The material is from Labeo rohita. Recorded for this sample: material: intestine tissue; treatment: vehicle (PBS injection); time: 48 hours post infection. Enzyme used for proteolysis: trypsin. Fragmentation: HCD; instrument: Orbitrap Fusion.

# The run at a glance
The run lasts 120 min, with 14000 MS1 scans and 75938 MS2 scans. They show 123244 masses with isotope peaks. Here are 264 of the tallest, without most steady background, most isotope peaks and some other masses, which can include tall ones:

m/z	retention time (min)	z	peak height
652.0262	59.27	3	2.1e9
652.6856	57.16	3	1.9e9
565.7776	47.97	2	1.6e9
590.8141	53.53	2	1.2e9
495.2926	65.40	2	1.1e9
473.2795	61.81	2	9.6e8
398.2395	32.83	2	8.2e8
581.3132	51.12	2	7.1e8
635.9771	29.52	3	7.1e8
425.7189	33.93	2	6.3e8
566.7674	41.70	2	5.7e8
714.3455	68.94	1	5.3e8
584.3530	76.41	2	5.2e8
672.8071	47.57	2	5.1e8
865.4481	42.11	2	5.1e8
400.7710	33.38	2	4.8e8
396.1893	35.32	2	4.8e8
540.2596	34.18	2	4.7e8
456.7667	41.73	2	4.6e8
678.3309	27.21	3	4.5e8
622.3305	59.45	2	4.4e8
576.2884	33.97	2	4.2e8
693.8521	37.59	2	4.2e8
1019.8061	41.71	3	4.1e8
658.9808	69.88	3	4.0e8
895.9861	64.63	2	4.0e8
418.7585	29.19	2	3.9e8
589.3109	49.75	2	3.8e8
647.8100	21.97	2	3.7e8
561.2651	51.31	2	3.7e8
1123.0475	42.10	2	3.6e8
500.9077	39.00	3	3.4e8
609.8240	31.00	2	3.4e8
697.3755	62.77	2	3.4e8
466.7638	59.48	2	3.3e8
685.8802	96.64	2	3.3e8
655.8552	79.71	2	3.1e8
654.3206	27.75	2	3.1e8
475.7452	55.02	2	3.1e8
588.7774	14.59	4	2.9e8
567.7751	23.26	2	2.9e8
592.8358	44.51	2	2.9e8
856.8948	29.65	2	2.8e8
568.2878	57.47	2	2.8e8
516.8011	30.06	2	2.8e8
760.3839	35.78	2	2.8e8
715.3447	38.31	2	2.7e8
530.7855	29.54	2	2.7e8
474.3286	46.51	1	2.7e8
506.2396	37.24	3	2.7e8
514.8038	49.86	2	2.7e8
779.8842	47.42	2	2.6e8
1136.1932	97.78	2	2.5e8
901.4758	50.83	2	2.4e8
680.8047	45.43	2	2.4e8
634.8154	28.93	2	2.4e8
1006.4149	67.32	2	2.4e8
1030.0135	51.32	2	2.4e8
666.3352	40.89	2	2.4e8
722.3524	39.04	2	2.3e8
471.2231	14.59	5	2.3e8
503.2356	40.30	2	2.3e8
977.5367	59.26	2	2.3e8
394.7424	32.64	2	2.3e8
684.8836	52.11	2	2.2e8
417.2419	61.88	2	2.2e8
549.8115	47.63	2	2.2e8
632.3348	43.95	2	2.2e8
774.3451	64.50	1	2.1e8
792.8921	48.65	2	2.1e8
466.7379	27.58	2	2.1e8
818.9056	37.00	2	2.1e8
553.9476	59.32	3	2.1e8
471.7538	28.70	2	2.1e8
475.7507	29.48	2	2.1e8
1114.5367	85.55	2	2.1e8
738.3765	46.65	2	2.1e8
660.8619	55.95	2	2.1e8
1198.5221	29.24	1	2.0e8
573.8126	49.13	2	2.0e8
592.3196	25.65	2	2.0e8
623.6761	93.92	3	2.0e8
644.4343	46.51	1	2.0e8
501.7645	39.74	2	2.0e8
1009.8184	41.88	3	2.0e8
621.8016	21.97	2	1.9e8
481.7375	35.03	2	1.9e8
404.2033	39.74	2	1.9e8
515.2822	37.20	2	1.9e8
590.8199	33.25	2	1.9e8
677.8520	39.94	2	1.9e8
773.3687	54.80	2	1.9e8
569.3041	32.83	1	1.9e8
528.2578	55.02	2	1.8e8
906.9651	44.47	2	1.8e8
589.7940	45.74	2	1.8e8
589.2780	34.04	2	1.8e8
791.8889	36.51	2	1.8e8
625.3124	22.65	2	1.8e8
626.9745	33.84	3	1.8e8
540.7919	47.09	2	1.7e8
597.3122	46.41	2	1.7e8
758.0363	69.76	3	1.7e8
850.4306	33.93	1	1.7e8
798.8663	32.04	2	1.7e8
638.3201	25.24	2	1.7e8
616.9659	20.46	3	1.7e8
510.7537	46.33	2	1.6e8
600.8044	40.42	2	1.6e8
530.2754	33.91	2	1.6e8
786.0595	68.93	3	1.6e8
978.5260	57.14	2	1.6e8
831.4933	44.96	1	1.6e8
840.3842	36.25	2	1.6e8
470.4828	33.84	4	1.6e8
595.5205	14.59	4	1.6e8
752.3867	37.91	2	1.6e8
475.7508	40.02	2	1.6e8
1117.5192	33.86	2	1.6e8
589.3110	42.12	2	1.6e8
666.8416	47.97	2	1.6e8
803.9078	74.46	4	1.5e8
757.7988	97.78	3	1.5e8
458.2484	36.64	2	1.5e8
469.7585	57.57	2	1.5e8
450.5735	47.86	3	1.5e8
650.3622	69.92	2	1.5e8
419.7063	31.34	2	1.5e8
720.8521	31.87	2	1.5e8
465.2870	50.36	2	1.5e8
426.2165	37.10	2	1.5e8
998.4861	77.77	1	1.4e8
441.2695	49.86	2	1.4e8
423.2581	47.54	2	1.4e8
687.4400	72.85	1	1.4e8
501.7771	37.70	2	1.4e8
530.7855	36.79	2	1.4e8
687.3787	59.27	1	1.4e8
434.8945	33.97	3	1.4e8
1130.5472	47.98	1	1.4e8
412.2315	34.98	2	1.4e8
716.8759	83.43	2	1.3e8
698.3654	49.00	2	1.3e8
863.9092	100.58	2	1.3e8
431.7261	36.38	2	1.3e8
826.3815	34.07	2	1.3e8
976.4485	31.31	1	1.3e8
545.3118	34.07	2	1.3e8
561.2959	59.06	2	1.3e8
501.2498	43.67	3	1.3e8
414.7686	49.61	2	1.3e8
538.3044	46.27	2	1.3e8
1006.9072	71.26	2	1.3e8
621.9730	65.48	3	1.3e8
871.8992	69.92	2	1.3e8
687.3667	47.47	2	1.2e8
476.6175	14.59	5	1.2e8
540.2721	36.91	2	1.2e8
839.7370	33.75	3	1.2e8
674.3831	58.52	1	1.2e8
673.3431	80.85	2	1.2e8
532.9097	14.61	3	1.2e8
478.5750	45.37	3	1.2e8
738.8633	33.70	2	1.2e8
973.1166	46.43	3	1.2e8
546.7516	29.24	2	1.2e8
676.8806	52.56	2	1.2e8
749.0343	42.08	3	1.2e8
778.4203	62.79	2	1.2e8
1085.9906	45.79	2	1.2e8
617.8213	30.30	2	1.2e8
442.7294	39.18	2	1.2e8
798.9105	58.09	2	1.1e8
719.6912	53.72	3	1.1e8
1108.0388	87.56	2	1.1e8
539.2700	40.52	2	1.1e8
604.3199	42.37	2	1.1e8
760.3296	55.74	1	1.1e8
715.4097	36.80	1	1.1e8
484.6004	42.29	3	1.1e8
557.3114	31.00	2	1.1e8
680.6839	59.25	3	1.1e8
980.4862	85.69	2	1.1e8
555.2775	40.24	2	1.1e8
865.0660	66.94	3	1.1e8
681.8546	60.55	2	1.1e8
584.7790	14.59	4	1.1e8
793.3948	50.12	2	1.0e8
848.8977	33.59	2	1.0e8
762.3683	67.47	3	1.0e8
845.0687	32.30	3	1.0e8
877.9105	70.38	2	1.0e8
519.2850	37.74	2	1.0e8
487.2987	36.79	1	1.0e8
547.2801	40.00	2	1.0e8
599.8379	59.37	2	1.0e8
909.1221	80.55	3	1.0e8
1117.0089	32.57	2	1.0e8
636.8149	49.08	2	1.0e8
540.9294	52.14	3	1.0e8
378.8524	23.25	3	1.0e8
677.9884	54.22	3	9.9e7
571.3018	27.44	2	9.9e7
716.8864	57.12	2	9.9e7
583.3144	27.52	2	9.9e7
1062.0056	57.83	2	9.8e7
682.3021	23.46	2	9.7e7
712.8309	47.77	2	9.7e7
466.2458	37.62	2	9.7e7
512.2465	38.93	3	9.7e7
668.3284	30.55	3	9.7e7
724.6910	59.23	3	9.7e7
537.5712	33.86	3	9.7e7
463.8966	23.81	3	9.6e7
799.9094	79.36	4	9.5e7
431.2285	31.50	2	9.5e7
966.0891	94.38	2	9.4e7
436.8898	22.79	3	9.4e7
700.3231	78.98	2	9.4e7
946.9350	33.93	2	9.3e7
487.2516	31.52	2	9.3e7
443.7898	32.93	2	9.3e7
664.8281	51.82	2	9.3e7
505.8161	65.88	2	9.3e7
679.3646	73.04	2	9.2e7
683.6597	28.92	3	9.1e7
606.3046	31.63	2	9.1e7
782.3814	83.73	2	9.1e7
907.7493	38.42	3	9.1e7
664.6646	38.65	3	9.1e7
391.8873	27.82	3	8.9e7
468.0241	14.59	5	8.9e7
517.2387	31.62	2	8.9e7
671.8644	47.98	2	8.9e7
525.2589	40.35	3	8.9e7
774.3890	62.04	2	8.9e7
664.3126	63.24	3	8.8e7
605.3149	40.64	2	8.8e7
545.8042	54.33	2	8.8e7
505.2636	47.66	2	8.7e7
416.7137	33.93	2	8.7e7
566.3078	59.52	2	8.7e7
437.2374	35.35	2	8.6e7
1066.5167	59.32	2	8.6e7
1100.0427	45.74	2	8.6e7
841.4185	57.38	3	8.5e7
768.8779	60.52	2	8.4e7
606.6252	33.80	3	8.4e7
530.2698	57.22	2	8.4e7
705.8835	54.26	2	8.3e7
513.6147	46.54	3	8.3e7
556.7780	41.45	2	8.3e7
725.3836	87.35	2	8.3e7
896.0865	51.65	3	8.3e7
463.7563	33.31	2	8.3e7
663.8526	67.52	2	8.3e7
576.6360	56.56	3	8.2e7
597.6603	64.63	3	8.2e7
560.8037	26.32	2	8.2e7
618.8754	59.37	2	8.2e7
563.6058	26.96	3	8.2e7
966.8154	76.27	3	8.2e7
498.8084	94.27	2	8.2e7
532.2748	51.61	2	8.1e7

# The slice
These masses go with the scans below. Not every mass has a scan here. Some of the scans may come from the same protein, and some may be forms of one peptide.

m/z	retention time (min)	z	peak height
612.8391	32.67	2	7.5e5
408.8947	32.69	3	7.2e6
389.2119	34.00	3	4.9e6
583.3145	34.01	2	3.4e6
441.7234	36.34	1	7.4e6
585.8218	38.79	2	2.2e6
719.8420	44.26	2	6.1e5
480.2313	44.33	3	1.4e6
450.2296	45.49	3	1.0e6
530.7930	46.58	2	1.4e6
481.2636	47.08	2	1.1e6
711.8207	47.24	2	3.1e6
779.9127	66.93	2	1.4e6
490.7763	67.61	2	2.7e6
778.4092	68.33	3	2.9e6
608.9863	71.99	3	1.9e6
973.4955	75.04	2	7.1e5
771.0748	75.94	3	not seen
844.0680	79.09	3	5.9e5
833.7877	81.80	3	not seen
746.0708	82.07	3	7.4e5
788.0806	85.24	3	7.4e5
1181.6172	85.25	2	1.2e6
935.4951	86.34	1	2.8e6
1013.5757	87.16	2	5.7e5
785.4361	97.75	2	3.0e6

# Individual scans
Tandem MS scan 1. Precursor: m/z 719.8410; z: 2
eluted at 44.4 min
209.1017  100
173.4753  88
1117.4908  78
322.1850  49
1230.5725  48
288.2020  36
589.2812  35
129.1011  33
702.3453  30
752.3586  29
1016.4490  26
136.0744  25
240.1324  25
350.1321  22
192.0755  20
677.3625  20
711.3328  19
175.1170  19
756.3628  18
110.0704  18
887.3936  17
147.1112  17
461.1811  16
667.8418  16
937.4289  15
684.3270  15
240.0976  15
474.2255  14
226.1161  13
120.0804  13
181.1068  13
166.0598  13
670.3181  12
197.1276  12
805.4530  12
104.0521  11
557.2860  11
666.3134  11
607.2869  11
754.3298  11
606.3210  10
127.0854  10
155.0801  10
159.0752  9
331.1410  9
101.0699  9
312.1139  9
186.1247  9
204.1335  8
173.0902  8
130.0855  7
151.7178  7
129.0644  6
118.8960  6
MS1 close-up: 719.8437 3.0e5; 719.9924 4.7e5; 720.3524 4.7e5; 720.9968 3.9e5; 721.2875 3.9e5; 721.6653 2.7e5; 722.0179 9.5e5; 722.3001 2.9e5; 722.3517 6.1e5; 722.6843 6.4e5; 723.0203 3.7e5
First choice: AHLTEMGPYTYR
Certainty: 0.99
Could also be: none close
Annotated peaks: 104.0521 is immonium M, 110.0704 is immonium H, 127.0854 is int. GP-28, 136.0744 is immonium Y, 155.0801 is int. GP, 175.1170 is y1, 181.1068 is a2, 209.1017 is b2, 322.1850 is b3, 756.3628 is y6, 887.3936 is y7, 1016.4490 is y8, 1117.4908 is y9, 1230.5725 is y10

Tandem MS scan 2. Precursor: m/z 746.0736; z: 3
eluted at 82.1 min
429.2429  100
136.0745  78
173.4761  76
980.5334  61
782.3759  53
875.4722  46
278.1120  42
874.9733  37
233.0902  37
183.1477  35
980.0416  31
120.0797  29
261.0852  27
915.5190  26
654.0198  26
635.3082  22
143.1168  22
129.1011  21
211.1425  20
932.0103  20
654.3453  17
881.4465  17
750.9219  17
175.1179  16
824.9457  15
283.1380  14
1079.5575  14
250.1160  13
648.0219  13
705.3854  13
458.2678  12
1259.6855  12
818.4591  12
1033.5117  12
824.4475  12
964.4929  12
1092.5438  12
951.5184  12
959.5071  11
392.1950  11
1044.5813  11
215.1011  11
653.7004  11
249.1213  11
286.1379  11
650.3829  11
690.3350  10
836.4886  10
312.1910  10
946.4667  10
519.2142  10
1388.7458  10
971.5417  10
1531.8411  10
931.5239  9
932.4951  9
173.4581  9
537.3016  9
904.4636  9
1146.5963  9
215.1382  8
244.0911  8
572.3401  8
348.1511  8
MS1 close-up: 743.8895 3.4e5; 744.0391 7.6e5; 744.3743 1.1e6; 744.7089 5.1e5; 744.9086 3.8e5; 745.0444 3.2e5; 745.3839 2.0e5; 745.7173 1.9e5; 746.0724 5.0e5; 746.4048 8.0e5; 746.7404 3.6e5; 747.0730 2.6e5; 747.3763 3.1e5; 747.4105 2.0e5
First choice: YNPLTFIQTDKPIYIPGQK
Certainty: 0.99
Could also be: none close
Annotated peaks: 120.0797 is immonium F, 129.1011 is y1-18, 136.0745 is immonium Y, 250.1160 is a2, 261.0852 is b2-17, 278.1120 is b2, 283.1380 is int. PGQ, 312.1910 is int. PLT, 429.2429 is y4, 458.2678 is y8^2, 572.3401 is int. PLTFI, 653.7004 is y17^3, 705.3854 is y6, 750.9219 is y13^2, 818.4591 is y7, 824.4475 is y14^2, 824.9457 is y14^2 13C, 874.9733 is y15^2, 875.4722 is y15^2 13C, 904.4636 is b15^2, 915.5190 is y8, 931.5239 is y16^2, 959.5071 is b8-18, 971.5417 is y17-17^2, 980.0416 is y17^2, 1259.6855 is y11

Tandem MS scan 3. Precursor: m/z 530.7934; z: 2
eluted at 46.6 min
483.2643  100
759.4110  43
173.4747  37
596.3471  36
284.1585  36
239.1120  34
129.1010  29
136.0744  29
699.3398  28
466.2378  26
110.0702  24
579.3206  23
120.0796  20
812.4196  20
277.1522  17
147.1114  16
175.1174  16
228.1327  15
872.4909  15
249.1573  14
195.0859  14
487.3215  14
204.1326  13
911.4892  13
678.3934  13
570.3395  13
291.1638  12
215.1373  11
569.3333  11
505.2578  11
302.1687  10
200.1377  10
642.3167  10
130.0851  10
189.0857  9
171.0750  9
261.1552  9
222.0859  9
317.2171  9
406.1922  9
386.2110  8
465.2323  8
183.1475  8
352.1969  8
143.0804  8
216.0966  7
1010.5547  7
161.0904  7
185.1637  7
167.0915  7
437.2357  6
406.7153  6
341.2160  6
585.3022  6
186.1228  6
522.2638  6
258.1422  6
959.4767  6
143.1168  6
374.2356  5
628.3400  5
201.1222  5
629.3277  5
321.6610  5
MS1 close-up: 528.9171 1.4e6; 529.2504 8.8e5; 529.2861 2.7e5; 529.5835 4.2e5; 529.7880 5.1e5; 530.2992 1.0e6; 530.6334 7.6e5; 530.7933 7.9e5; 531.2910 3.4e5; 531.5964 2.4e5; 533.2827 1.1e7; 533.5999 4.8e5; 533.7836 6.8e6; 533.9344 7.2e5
First choice: STLYLPPNR
Certainty: 0.99
Could also be: none close
Annotated peaks: 136.0744 is immonium Y, 161.0904 is a2, 171.0750 is b2-18, 175.1174 is y1, 189.0857 is b2, 284.1585 is b3-18, 302.1687 is b3, 386.2110 is y3, 437.2357 is a4, 465.2323 is b4, 466.2378 is y4-17, 483.2643 is y4, 579.3206 is y5-17, 596.3471 is y5, 759.4110 is y6, 872.4909 is y7

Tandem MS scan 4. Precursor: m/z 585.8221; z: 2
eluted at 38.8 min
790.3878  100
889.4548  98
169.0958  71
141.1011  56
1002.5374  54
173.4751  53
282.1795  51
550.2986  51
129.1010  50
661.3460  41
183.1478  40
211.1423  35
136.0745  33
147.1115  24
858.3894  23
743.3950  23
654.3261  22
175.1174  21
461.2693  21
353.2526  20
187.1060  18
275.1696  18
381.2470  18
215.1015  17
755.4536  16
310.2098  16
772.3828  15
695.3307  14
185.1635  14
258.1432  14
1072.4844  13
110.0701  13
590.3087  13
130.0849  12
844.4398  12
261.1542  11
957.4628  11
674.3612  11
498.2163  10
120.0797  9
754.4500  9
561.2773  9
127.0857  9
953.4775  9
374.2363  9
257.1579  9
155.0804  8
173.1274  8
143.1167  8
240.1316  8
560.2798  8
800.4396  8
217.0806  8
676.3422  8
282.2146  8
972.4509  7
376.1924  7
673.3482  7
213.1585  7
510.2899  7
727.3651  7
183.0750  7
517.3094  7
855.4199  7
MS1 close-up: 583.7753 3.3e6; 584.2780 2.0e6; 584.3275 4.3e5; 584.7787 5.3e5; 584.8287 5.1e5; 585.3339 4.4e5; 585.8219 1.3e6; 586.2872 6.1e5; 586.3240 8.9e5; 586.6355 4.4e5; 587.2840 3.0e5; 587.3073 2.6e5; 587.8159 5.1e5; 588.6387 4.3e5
First choice: APLVEAESVQK
Certainty: 0.99
Could also be: none close
Annotated peaks: 129.1010 is y1-18, 130.0849 is y1-17, 141.1011 is a2, 147.1115 is y1, 169.0958 is b2, 183.1478 is int. PL-28, 185.1635 is int. LV-28, 187.1060 is int. SV, 211.1423 is int. PL, 213.1585 is int. LV, 217.0806 is int. ES, 257.1579 is y2-18, 258.1432 is y2-17, 275.1696 is y2, 282.1795 is b3, 310.2098 is int. PLV, 353.2526 is a4, 374.2363 is y3, 381.2470 is b4, 461.2693 is y4, 510.2899 is b5, 550.2986 is y10^2, 590.3087 is y5, 661.3460 is y6, 772.3828 is y7-18, 790.3878 is y7, 889.4548 is y8, 1002.5374 is y9

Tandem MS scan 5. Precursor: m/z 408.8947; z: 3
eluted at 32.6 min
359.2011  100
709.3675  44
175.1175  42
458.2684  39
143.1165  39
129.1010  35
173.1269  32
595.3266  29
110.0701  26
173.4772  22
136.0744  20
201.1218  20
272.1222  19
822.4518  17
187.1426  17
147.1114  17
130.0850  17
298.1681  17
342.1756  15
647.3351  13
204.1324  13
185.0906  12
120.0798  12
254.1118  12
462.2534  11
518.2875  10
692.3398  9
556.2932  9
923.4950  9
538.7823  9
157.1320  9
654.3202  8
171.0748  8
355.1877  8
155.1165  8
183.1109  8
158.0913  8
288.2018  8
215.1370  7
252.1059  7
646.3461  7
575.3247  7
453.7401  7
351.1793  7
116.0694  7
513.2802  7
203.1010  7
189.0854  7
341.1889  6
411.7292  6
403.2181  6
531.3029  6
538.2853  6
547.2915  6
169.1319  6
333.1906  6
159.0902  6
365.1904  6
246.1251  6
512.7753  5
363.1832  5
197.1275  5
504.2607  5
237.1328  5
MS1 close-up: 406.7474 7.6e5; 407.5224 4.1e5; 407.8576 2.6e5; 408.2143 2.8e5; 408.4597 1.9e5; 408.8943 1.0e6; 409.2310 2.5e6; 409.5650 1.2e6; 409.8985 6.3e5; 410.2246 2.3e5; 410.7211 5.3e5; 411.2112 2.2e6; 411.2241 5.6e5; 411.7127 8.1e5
First choice: LSTTLNHVPSR
Certainty: 0.99
Could also be: none close
Annotated peaks: 110.0701 is immonium H, 158.0913 is y1-17, 169.1319 is int. VP-28, 171.0748 is int. ST-18, 173.1269 is a2, 175.1175 is y1, 183.1109 is b2-18, 185.0906 is int. PS, 187.1426 is int. TL-28, 189.0854 is int. ST, 197.1275 is int. VP, 201.1218 is b2, 203.1010 is int. TT, 215.1370 is int. TL, 237.1328 is int. HV, 252.1059 is int. NH, 298.1681 is y5^2, 341.1889 is y3-18, 342.1756 is y3-17, 355.1877 is y6^2, 359.2011 is y3, 365.1904 is int. LNH, 403.2181 is b4, 411.7292 is y7^2, 453.7401 is y8-17^2, 458.2684 is y4, 462.2534 is y8^2, 504.2607 is y9-17^2, 512.7753 is y9^2, 513.2802 is y9^2 13C, 547.2915 is y10-18^2, 556.2932 is y10^2, 595.3266 is y5, 692.3398 is y6-17, 709.3675 is y6, 822.4518 is y7, 923.4950 is y8

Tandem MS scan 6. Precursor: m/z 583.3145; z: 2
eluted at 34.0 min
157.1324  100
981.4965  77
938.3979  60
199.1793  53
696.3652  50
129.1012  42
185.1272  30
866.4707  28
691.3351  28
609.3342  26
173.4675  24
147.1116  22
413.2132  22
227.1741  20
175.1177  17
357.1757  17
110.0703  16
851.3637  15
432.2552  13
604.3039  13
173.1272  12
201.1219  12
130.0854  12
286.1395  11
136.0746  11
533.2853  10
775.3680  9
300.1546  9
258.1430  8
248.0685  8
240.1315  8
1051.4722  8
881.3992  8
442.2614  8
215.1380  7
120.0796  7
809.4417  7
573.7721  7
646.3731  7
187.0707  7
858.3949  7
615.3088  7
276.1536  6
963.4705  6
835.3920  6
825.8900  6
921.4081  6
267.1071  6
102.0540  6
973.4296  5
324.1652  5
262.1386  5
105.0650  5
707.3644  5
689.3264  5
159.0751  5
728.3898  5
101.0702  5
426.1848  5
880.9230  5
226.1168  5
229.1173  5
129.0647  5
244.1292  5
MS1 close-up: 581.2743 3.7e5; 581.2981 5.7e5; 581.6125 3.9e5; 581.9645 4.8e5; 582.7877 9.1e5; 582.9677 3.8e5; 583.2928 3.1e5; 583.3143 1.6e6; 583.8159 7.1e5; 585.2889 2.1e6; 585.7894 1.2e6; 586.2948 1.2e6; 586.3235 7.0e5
First choice: AIDGISPVHEK
Certainty: 0.99
Could also be: none close
Annotated peaks: 102.0540 is immonium E, 110.0703 is immonium H, 129.1012 is y1-18, 130.0854 is y1-17, 147.1116 is y1, 157.1324 is a2, 173.1272 is int. IS-28, 185.1272 is b2, 201.1219 is int. IS, 229.1173 is int. ID, 258.1430 is y2-18, 267.1071 is int. HE, 276.1536 is y2, 286.1395 is int. IDG, 300.1546 is b3, 357.1757 is b4, 413.2132 is y3, 609.3342 is y5, 696.3652 is y6, 809.4417 is y7, 866.4707 is y8, 981.4965 is y9

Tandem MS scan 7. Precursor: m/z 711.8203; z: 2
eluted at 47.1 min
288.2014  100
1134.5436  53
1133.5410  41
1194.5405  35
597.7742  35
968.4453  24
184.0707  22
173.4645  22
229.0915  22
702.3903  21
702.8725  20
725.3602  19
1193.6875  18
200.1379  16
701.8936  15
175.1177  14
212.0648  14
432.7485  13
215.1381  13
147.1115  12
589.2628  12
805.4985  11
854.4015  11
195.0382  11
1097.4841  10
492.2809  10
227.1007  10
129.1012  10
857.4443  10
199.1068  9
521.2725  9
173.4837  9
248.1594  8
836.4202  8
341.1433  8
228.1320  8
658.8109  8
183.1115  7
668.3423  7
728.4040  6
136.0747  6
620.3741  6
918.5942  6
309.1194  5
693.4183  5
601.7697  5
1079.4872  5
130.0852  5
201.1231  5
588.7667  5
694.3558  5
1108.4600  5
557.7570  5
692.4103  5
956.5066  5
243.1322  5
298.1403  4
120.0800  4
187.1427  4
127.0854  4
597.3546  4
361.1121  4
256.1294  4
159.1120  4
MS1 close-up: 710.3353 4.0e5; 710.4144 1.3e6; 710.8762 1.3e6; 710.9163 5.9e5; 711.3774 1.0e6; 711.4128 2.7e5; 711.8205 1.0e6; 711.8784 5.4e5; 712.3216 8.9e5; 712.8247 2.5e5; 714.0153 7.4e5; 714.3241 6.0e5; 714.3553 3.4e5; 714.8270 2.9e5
First choice: NNPENEGFC[+57.0215]LTK
Certainty: 0.99
Could also be: none close
Annotated peaks: 120.0800 is immonium F, 129.1012 is y1-18, 130.0852 is y1-17, 147.1115 is y1, 212.0648 is b2-17, 229.0915 is b2, 248.1594 is y2, 309.1194 is b3-17, 341.1433 is int. NPE, 521.2725 is y4, 588.7667 is y10-18^2, 589.2628 is y10-17^2, 597.7742 is y10^2, 668.3423 is y5, 725.3602 is y6, 854.4015 is y7, 968.4453 is y8, 1079.4872 is y9-18, 1097.4841 is y9, 1194.5405 is y10

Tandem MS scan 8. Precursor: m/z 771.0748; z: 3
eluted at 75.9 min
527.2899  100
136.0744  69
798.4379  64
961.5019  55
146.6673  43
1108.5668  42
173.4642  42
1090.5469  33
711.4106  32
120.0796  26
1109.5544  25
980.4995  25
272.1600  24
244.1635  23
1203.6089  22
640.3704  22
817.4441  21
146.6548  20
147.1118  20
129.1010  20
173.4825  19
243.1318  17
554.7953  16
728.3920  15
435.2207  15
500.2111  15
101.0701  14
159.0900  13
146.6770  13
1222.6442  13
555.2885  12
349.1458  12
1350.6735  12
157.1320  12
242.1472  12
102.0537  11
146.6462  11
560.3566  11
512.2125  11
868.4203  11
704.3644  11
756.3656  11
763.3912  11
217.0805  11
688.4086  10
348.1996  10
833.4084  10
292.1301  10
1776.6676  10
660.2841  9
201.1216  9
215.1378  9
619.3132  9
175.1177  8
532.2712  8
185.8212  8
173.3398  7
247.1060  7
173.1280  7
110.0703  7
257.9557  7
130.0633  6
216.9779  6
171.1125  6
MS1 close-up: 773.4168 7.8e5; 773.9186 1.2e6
First choice: LPHLVQEYQLEYSALPTGPR
Certainty: 0.99
Could also be: none close
Annotated peaks: 101.0701 is immonium Q, 102.0537 is immonium E, 110.0703 is immonium H, 136.0744 is immonium Y, 175.1177 is y1, 215.1378 is int. LE-28, 242.1472 is int. QL, 243.1318 is int. LE, 272.1600 is int. SAL, 348.1996 is b3, 435.2207 is int. YSAL, 527.2899 is y5, 554.7953 is b9^2, 560.3566 is b5, 640.3704 is y6, 688.4086 is b6, 704.3644 is int. PHLVQE, 711.4106 is y7, 798.4379 is y8, 817.4441 is b7, 961.5019 is y9, 980.4995 is b8, 1090.5469 is y10, 1108.5668 is b9, 1203.6089 is y11, 1350.6735 is b11

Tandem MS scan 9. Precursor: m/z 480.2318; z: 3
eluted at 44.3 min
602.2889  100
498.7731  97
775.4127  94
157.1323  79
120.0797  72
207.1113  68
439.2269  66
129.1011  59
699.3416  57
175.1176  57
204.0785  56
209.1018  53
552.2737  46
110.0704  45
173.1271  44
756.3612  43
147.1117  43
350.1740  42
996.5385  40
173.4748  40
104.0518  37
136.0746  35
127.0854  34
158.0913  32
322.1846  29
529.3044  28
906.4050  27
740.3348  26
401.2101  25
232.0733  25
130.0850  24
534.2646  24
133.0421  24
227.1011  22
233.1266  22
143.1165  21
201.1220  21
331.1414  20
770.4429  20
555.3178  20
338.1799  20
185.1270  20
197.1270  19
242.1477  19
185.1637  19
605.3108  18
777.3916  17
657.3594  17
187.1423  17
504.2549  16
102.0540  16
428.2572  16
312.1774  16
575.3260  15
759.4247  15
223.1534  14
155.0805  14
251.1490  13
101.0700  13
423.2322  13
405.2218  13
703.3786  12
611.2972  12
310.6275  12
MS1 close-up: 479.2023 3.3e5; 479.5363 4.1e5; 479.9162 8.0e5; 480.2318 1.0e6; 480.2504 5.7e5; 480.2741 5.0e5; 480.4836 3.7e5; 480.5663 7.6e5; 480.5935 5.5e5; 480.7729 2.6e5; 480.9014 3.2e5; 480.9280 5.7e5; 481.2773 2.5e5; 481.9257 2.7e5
Same neutral mass as scan 1, at another charge and at about the same time. The peaks in common include that scan's b2, b3, y1 and y6.
First choice: AHLTEMGPYTYR
Certainty: 0.99
Could also be: none close
Annotated peaks: 102.0540 is immonium E, 104.0518 is immonium M, 110.0704 is immonium H, 136.0746 is immonium Y, 158.0913 is y1-17, 175.1176 is y1, 209.1018 is b2, 322.1846 is b3, 338.1799 is y2, 350.1740 is y5^2, 405.2218 is b4-18, 423.2322 is b4, 439.2269 is y3, 534.2646 is b5-18, 552.2737 is b5, 602.2889 is y4, 699.3416 is y5, 740.3348 is b7, 756.3612 is y6

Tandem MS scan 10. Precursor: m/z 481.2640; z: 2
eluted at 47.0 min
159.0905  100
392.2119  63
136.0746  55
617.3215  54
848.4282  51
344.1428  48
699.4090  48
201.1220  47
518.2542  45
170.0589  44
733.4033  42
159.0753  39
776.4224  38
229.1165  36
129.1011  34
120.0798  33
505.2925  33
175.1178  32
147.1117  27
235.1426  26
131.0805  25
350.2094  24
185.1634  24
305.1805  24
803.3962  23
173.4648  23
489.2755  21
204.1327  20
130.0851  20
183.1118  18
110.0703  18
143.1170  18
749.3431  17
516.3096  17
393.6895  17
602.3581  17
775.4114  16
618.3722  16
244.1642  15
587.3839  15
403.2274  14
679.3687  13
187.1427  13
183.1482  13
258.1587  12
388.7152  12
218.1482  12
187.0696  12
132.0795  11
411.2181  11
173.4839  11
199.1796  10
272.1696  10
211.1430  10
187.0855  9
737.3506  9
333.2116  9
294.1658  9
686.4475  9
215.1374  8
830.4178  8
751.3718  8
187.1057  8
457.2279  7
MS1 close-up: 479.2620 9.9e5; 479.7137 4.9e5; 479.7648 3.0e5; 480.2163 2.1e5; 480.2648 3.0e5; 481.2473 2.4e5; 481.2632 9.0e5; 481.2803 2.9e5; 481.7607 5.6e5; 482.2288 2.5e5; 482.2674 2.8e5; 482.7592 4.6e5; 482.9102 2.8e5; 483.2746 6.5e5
First choice: LDDLISTGK
Certainty: 0.99
Could also be: none close
Annotated peaks: 129.1011 is y1-18, 130.0851 is y1-17, 147.1117 is y1, 187.1057 is y2-17, 201.1220 is a2, 204.1327 is y2, 229.1165 is b2, 305.1805 is y3, 344.1428 is b3, 392.2119 is y4, 457.2279 is b4, 505.2925 is y5, 618.3722 is y6, 733.4033 is y7, 830.4178 is y8-18, 848.4282 is y8

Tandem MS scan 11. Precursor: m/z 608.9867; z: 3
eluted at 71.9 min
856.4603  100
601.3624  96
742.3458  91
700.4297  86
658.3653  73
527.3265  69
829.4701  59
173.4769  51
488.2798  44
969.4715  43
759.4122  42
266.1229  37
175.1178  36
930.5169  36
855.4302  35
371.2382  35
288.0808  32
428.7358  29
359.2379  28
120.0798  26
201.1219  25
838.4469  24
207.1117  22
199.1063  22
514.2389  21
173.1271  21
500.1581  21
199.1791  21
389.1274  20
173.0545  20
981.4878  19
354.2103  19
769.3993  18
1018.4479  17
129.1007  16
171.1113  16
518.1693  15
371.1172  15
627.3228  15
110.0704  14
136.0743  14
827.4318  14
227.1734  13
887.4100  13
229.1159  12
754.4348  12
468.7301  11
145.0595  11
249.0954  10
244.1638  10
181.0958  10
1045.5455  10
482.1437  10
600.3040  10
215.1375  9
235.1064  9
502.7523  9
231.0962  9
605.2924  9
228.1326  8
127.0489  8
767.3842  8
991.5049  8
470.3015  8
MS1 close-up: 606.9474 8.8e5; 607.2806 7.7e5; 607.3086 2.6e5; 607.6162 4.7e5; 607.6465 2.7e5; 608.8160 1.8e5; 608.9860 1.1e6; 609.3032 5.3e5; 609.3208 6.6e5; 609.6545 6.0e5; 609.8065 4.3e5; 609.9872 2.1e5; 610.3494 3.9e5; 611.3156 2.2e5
First choice: HQTFLDLNPTMGVPVR
Certainty: 0.99
Could also be: none close
Annotated peaks: 110.0704 is immonium H, 120.0798 is immonium F, 171.1113 is int. PT-28, 175.1178 is y1, 181.0958 is int. PT-18, 199.1063 is int. PT, 201.1219 is int. LD-28, 228.1326 is int. LN, 229.1159 is int. LD, 249.0954 is b2-17, 266.1229 is b2, 354.2103 is y3-17, 371.2382 is y3, 428.7358 is y8^2, 470.3015 is y4, 514.2389 is b4, 527.3265 is y5, 627.3228 is b5, 658.3653 is y6, 742.3458 is b6, 759.4122 is y7, 827.4318 is a7, 838.4469 is y8-18, 855.4302 is b7, 856.4603 is y8, 969.4715 is b8

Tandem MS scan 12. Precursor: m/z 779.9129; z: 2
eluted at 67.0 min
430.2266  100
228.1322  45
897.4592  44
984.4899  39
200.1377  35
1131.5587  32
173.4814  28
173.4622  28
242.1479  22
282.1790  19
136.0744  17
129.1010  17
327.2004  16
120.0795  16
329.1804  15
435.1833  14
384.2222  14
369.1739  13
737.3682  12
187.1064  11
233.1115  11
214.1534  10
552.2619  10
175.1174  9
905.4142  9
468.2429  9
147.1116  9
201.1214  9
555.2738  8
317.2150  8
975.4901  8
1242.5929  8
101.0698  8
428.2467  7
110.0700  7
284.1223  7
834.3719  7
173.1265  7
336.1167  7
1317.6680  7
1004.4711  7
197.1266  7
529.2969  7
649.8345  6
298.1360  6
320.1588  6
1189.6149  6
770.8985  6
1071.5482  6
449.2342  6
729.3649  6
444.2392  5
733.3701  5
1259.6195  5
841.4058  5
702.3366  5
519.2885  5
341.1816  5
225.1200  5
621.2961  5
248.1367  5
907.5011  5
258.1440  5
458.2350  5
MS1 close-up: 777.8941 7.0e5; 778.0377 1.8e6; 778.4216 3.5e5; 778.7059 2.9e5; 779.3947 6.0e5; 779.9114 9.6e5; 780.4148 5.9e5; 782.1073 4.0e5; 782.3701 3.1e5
First choice: VSLQFSPAEAVPGEK
Certainty: 0.99
Could also be: none close
Annotated peaks: 101.0698 is immonium Q, 120.0795 is immonium F, 129.1010 is y1-18, 147.1116 is y1, 187.1064 is b2, 258.1440 is y2-18, 282.1790 is b3-18, 284.1223 is int. PGE, 298.1360 is int. PAE, 329.1804 is int. SLQ, 369.1739 is int. PAEA, 428.2467 is b4, 430.2266 is y4, 449.2342 is y9^2, 468.2429 is int. PAEAV, 529.2969 is y5, 729.3649 is y7, 770.8985 is prec-18^2, 897.4592 is y9, 984.4899 is y10, 1131.5587 is y11, 1242.5929 is y12-17, 1259.6195 is y12

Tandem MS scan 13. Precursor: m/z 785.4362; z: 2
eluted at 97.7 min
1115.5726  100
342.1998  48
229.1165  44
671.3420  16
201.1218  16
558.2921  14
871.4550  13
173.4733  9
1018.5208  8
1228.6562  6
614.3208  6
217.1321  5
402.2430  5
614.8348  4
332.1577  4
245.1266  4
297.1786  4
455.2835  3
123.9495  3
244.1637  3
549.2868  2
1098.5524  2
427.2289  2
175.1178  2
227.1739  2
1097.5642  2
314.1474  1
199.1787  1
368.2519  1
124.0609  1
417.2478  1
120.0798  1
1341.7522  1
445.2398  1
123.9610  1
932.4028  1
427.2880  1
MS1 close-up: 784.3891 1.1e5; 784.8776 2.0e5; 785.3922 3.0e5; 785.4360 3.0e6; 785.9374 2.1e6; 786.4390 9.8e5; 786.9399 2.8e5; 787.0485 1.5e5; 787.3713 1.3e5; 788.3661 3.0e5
First choice: DLLLPFSLGPDQVR
Certainty: 0.99
Could also be: none close
Annotated peaks: 120.0798 is immonium F, 175.1178 is y1, 199.1787 is int. LL-28, 201.1218 is a2, 217.1321 is int. PF-28, 227.1739 is int. LL, 229.1165 is b2, 245.1266 is int. PF, 314.1474 is int. PFS-18, 332.1577 is int. PFS, 342.1998 is b3, 402.2430 is y3, 427.2289 is y8-18^2, 427.2880 is a4, 445.2398 is int. LPFS, 455.2835 is b4, 549.2868 is y10-18^2, 558.2921 is y10^2, 614.3208 is y5, 614.8348 is y11^2, 671.3420 is y6, 871.4550 is y8, 1018.5208 is y9, 1097.5642 is y10-18, 1098.5524 is y10-17, 1115.5726 is y10, 1228.6562 is y11, 1341.7522 is y12

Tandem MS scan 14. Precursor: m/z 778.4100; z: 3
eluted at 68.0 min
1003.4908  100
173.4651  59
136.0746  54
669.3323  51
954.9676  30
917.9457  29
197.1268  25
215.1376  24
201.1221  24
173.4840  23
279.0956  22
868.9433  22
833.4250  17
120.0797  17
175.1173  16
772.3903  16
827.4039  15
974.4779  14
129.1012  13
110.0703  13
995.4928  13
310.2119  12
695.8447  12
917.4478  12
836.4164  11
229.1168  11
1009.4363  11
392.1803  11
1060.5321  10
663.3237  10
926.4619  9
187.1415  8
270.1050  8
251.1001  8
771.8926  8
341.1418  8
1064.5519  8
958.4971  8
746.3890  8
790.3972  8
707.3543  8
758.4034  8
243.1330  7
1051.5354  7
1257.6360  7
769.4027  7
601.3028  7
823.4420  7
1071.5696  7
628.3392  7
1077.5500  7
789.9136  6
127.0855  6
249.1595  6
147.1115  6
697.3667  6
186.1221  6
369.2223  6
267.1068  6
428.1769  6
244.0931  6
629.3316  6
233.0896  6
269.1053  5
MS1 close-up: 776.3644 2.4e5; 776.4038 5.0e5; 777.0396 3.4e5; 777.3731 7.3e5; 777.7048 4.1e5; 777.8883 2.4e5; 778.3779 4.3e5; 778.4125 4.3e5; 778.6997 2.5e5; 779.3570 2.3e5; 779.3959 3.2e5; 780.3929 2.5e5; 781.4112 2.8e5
First choice: ITLPGDASSAQLTGLRPDTTYR
Certainty: 0.90
Could also be: none close
Annotated peaks: 136.0746 is immonium Y, 175.1173 is y1, 187.1415 is a2, 197.1268 is b2-18, 215.1376 is b2, 244.0931 is int. GDA, 270.1050 is int. PGD, 310.2119 is b3-18, 341.1418 is int. PGDA, 428.1769 is int. PGDAS, 669.3323 is y19^3, 746.3890 is y13^2, 772.3903 is prec-18^3, 789.9136 is y14^2, 833.4250 is y15^2, 868.9433 is y16^2, 917.4478 is y17-18^2, 917.9457 is y17-17^2, 926.4619 is y17^2, 954.9676 is y18^2, 1003.4908 is y19^2

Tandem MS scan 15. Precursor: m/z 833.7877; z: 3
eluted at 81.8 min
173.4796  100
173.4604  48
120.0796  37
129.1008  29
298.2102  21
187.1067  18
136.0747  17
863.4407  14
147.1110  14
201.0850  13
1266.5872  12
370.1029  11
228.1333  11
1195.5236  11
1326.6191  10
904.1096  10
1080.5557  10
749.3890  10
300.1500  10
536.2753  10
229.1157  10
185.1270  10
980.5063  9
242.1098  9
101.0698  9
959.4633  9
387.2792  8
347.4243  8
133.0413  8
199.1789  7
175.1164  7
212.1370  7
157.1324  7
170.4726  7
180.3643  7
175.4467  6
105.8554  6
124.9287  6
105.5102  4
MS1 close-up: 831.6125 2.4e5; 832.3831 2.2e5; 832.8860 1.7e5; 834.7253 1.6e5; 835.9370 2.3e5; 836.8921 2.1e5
First choice: ALIIEPSKELAEQTLNNVNQFK
Certainty: 0.90
Could also be: none close
Annotated peaks: 101.0698 is immonium Q, 120.0796 is immonium F, 129.1008 is y1-18, 147.1110 is y1, 157.1324 is a2, 185.1270 is b2, 298.2102 is b3, 536.2753 is y4, 749.3890 is y6, 863.4407 is y7, 980.5063 is y17^2

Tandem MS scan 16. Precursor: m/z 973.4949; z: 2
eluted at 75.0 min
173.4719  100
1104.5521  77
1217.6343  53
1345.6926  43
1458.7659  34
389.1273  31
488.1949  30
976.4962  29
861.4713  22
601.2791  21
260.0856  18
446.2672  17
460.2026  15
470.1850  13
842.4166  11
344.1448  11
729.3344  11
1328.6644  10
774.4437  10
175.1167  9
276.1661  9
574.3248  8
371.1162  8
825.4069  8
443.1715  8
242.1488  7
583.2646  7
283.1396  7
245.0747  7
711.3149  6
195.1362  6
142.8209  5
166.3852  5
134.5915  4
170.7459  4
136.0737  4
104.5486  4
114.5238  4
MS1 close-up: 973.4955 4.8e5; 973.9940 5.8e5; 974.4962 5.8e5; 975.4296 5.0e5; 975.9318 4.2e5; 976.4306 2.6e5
First choice: SGDEVLQIQDSSLQGLTR
Certainty: 0.99
Could also be: none close
Annotated peaks: 175.1167 is y1, 242.1488 is int. LQ, 245.0747 is int. DE, 260.0856 is b3, 276.1661 is y2, 344.1448 is int. DEV, 371.1162 is b4-18, 389.1273 is b4, 446.2672 is y4, 460.2026 is a5, 470.1850 is b5-18, 488.1949 is b5, 574.3248 is y5, 583.2646 is b6-18, 601.2791 is b6, 729.3344 is b7, 774.4437 is y7, 842.4166 is b8, 861.4713 is y8, 976.4962 is y9, 1104.5521 is y10, 1217.6343 is y11, 1328.6644 is y12-17, 1345.6926 is y12, 1458.7659 is y13

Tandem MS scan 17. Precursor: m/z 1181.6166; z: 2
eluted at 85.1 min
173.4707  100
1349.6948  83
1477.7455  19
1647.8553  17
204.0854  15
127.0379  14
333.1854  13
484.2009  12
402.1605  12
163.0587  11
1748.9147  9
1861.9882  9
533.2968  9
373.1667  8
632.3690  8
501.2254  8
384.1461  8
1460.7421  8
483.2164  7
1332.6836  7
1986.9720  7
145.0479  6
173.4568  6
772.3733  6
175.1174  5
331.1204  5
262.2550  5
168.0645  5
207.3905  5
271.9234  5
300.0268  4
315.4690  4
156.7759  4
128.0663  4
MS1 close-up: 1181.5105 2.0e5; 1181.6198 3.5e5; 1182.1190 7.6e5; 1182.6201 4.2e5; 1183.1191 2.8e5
First choice: QDSAVLTGLQPDTQYLVTVSAR
Certainty: 0.99
Could also be: none close
Annotated peaks: 175.1174 is y1, 331.1204 is b3, 333.1854 is y3, 373.1667 is int. DSAV, 384.1461 is b4-18, 402.1605 is b4, 483.2164 is b5-18, 484.2009 is b5-17, 501.2254 is b5, 533.2968 is y5, 632.3690 is y6, 772.3733 is b8, 1332.6836 is y12-17, 1349.6948 is y12, 1460.7421 is y13-17, 1477.7455 is y13, 1647.8553 is y15, 1748.9147 is y16, 1861.9882 is y17

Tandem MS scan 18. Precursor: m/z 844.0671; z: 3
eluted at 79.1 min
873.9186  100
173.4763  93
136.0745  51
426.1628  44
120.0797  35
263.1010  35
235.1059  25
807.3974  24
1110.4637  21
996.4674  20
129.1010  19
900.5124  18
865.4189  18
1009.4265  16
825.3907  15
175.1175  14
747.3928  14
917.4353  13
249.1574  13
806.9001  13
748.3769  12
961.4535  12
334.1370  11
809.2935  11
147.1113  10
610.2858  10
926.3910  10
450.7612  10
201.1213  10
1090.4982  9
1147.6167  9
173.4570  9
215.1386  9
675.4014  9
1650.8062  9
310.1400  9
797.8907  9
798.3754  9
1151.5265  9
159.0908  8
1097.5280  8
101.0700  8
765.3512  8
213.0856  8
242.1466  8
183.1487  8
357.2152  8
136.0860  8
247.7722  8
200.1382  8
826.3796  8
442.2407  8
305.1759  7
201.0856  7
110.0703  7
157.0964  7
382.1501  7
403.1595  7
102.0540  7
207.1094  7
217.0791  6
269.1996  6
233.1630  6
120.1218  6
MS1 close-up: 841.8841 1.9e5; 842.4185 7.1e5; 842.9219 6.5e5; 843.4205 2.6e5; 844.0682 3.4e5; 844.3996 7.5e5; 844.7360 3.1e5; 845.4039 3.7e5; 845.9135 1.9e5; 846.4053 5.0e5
First choice: DFYLASSPPDSFLDDLPAHHSAK
Certainty: 0.99
Could also be: none close
Annotated peaks: 110.0703 is immonium H, 120.0797 is immonium F, 129.1010 is y1-18, 136.0745 is immonium Y, 147.1113 is y1, 200.1382 is y2-18, 201.1213 is y2-17, 213.0856 is int. PD, 235.1059 is a2, 263.1010 is b2, 305.1759 is y3, 310.1400 is int. PPD, 426.1628 is b3, 442.2407 is y4, 610.2858 is b5, 747.3928 is y7, 825.3907 is y15^2, 865.4189 is y16-17^2, 873.9186 is y16^2, 917.4353 is y17^2, 996.4674 is y19^2

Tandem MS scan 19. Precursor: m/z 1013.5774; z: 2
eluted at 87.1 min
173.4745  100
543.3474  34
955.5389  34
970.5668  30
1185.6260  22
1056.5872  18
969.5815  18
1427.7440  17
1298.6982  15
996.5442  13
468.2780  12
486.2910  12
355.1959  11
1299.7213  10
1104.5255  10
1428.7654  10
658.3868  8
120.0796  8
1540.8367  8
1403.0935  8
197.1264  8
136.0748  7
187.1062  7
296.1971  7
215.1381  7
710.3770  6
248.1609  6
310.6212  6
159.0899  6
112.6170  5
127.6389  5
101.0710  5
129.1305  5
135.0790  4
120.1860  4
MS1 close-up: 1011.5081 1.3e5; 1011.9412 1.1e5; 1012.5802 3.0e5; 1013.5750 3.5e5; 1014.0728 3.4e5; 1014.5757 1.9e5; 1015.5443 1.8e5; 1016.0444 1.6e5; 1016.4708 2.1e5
First choice: ITASLLELETPVTDPVVTK
Certainty: 0.90
Could also be: none close
Annotated peaks: 197.1264 is b2-18, 215.1381 is b2, 248.1609 is y2, 296.1971 is int. PVV, 355.1959 is b4-18, 468.2780 is b5-18, 486.2910 is b5, 543.3474 is y5, 955.5389 is y9, 1056.5872 is y10, 1185.6260 is y11, 1298.6982 is y12, 1427.7440 is y13, 1540.8367 is y14

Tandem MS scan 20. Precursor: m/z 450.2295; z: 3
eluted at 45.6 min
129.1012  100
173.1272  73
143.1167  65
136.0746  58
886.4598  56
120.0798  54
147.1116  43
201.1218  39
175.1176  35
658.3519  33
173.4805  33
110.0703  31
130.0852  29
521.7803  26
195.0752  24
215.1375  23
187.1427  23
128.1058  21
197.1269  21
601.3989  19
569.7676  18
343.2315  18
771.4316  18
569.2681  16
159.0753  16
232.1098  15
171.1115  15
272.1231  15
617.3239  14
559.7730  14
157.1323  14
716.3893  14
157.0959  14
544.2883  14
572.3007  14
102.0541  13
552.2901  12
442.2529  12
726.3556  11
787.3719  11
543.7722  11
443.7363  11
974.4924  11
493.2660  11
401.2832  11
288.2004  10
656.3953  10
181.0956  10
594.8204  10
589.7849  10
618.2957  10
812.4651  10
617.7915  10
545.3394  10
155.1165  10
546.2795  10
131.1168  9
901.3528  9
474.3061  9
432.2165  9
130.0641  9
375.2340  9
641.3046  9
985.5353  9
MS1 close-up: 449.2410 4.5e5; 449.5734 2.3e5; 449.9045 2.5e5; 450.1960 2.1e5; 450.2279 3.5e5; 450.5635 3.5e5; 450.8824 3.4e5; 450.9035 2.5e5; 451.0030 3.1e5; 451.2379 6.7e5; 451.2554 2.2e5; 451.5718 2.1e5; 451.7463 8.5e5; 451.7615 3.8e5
First choice: AVSLDHTYDSLK
Certainty: 0.90
Could also be: none close
Annotated peaks: 110.0703 is immonium H, 129.1012 is y1-18, 130.0852 is y1-17, 136.0746 is immonium Y, 143.1167 is a2, 147.1116 is y1, 171.1115 is b2, 432.2165 is y7^2, 546.2795 is y9^2, 589.7849 is y10^2, 726.3556 is y6

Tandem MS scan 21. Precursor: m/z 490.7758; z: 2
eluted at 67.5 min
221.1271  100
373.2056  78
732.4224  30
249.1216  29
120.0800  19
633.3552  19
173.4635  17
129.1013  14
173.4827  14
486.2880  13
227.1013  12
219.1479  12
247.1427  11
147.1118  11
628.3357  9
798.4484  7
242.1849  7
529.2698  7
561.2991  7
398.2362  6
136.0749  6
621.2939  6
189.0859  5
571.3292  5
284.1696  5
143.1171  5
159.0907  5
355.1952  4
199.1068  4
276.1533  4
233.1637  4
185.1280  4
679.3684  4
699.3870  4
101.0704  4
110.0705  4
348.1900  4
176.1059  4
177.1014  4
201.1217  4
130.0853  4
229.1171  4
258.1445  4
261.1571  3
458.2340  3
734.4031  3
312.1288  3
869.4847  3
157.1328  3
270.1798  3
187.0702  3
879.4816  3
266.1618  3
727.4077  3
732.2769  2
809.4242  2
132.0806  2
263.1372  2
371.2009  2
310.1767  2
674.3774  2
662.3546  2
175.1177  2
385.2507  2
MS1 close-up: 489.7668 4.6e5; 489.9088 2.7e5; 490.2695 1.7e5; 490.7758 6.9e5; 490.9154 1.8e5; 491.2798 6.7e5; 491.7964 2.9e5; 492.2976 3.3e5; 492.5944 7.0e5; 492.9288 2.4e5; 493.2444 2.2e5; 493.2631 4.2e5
First choice: TFVFLPEK
Certainty: 0.99
Could also be: none close
Annotated peaks: 120.0800 is immonium F, 129.1013 is y1-18, 130.0853 is y1-17, 147.1118 is y1, 199.1068 is int. PE-28, 219.1479 is int. FV-28, 221.1271 is a2, 227.1013 is int. PE, 233.1637 is int. FL-28, 247.1427 is int. FV, 249.1216 is b2, 258.1445 is y2-18, 261.1571 is int. FL, 276.1533 is y2, 348.1900 is b3, 355.1952 is y3-18, 373.2056 is y3, 486.2880 is y4, 633.3552 is y5, 732.4224 is y6

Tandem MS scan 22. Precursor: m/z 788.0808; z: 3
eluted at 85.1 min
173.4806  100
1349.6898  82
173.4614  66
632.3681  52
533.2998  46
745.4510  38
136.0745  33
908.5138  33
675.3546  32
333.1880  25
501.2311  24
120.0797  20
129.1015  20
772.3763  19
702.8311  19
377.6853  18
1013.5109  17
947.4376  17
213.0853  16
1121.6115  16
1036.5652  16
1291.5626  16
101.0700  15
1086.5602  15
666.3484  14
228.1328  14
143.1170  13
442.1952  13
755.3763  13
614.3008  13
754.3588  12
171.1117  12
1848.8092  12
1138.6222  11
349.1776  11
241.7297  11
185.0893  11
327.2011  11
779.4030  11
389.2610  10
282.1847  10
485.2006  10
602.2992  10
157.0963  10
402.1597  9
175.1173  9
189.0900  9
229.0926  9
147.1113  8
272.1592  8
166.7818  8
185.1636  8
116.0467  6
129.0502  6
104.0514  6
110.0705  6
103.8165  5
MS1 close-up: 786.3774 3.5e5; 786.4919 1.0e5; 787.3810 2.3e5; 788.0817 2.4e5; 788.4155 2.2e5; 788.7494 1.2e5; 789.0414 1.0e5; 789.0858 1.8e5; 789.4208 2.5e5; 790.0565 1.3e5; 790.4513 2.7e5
The same neutral mass as scan 17, in a different charge state and at about the same time. Recurring here: scan 17's b4, b5, b8, y1, y3, y5, y6 and y12.
First choice: QDSAVLTGLQPDTQYLVTVSAR
Certainty: 0.99
Could also be: none close
Annotated peaks: 101.0700 is a1, 136.0745 is immonium Y, 143.1170 is int. AV-28, 171.1117 is int. AV, 175.1173 is y1, 185.0893 is int. PD-28, 213.0853 is int. PD, 272.1592 is int. LTG, 333.1880 is y3, 402.1597 is b4, 501.2311 is b5, 533.2998 is y5, 614.3008 is b6, 632.3681 is y6, 666.3484 is y12-18^2, 675.3546 is y12^2, 745.4510 is y7, 754.3588 is b8-18, 772.3763 is b8, 908.5138 is y8, 1013.5109 is b10, 1036.5652 is y9, 1349.6898 is y12

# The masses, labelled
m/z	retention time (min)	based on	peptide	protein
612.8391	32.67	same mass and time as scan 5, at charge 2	LSTTLNHVPSR	von Willebrand factor A domain-containing protein 1 (A0A498LIX0)
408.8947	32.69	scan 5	LSTTLNHVPSR	von Willebrand factor A domain-containing protein 1 (A0A498LIX0)
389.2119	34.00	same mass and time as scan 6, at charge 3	AIDGISPVHEK	Lysosome membrane 2-like protein (A0A498M7K2)
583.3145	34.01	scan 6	AIDGISPVHEK	Lysosome membrane 2-like protein (A0A498M7K2)
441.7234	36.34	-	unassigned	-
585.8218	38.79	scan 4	APLVEAESVQK	Alpha-2-macroglobulin (A0ABQ8M032)
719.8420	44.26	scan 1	AHLTEMGPYTYR	Lysosome membrane 2-like protein (A0A498M7K2)
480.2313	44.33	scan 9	AHLTEMGPYTYR	Lysosome membrane 2-like protein (A0A498M7K2)
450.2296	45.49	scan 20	AVSLDHTYDSLK	Alpha-2-macroglobulin (A0ABQ8M032)
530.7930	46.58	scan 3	STLYLPPNR	von Willebrand factor A domain-containing protein 1 (A0A498LIX0)
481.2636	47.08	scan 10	LDDLISTGK	ATP-dependent RNA helicase (A0ABQ8LN48)
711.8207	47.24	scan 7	NNPENEGFC[+57.0215]LTK	Lysosome membrane 2-like protein (A0A498M7K2)
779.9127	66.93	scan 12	VSLQFSPAEAVPGEK	Alpha-2-macroglobulin (A0ABQ8M032)
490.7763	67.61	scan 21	TFVFLPEK	Lysosome membrane 2-like protein (A0A498M7K2)
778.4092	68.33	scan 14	ITLPGDASSAQLTGLRPDTTYR	von Willebrand factor A domain-containing protein 1 (A0A498LIX0)
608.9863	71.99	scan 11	HQTFLDLNPTMGVPVR	Lysosome membrane 2-like protein (A0A498M7K2)
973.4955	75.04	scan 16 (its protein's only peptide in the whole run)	SGDEVLQIQDSSLQGLTR	Pro-interleukin-16 (A0A498N0E1) (rests on one peptide)
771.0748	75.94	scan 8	LPHLVQEYQLEYSALPTGPR	von Willebrand factor A domain-containing protein 1 (A0A498LIX0)
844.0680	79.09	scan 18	DFYLASSPPDSFLDDLPAHHSAK	5'-AMP-activated protein kinase catalytic subunit alpha-1 (A0A498LRJ7)
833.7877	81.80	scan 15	ALIIEPSKELAEQTLNNVNQFK	ATP-dependent RNA helicase (A0ABQ8LN48)
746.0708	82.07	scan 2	YNPLTFIQTDKPIYIPGQK	Alpha-2-macroglobulin (A0ABQ8M032)
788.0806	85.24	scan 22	QDSAVLTGLQPDTQYLVTVSAR	von Willebrand factor A domain-containing protein 1 (A0A498LIX0)
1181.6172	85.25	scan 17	QDSAVLTGLQPDTQYLVTVSAR	von Willebrand factor A domain-containing protein 1 (A0A498LIX0)
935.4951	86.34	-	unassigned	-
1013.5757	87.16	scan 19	ITASLLELETPVTDPVVTK	Alpha-2-macroglobulin (A0ABQ8M032)
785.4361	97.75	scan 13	DLLLPFSLGPDQVR	von Willebrand factor A domain-containing protein 1 (A0A498LIX0)

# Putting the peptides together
- Scans 1, 6, 7, 9, 11 and 21: 5 peptides of Lysosome membrane 2-like protein (ROHU_009583, A0A498M7K2). These scans cover residues 84-95, 119-126, 303-314 and 350-376 of its 513 residues.
- Scans 2, 4, 12, 19 and 20: 5 peptides of Alpha-2-macroglobulin (H4Q32_013074, A0ABQ8M032). These scans cover residues 2452-2470, 2917-2935, 3423-3437, 3503-3514 and 5089-5099 of its 5143 residues.
- Scans 3, 5, 8, 13, 14, 17 and 22: 6 peptides of von Willebrand factor A domain-containing protein 1 (ROHU_011611, A0A498LIX0). These scans cover residues 61-74, 278-299, 354-373, 382-403 and 464-483 of its 504 residues.
- Scans 10 and 15: 2 peptides of ATP-dependent RNA helicase (H4Q32_014899, A0ABQ8LN48). These scans cover residues 329-350 and 390-398 of its 780 residues.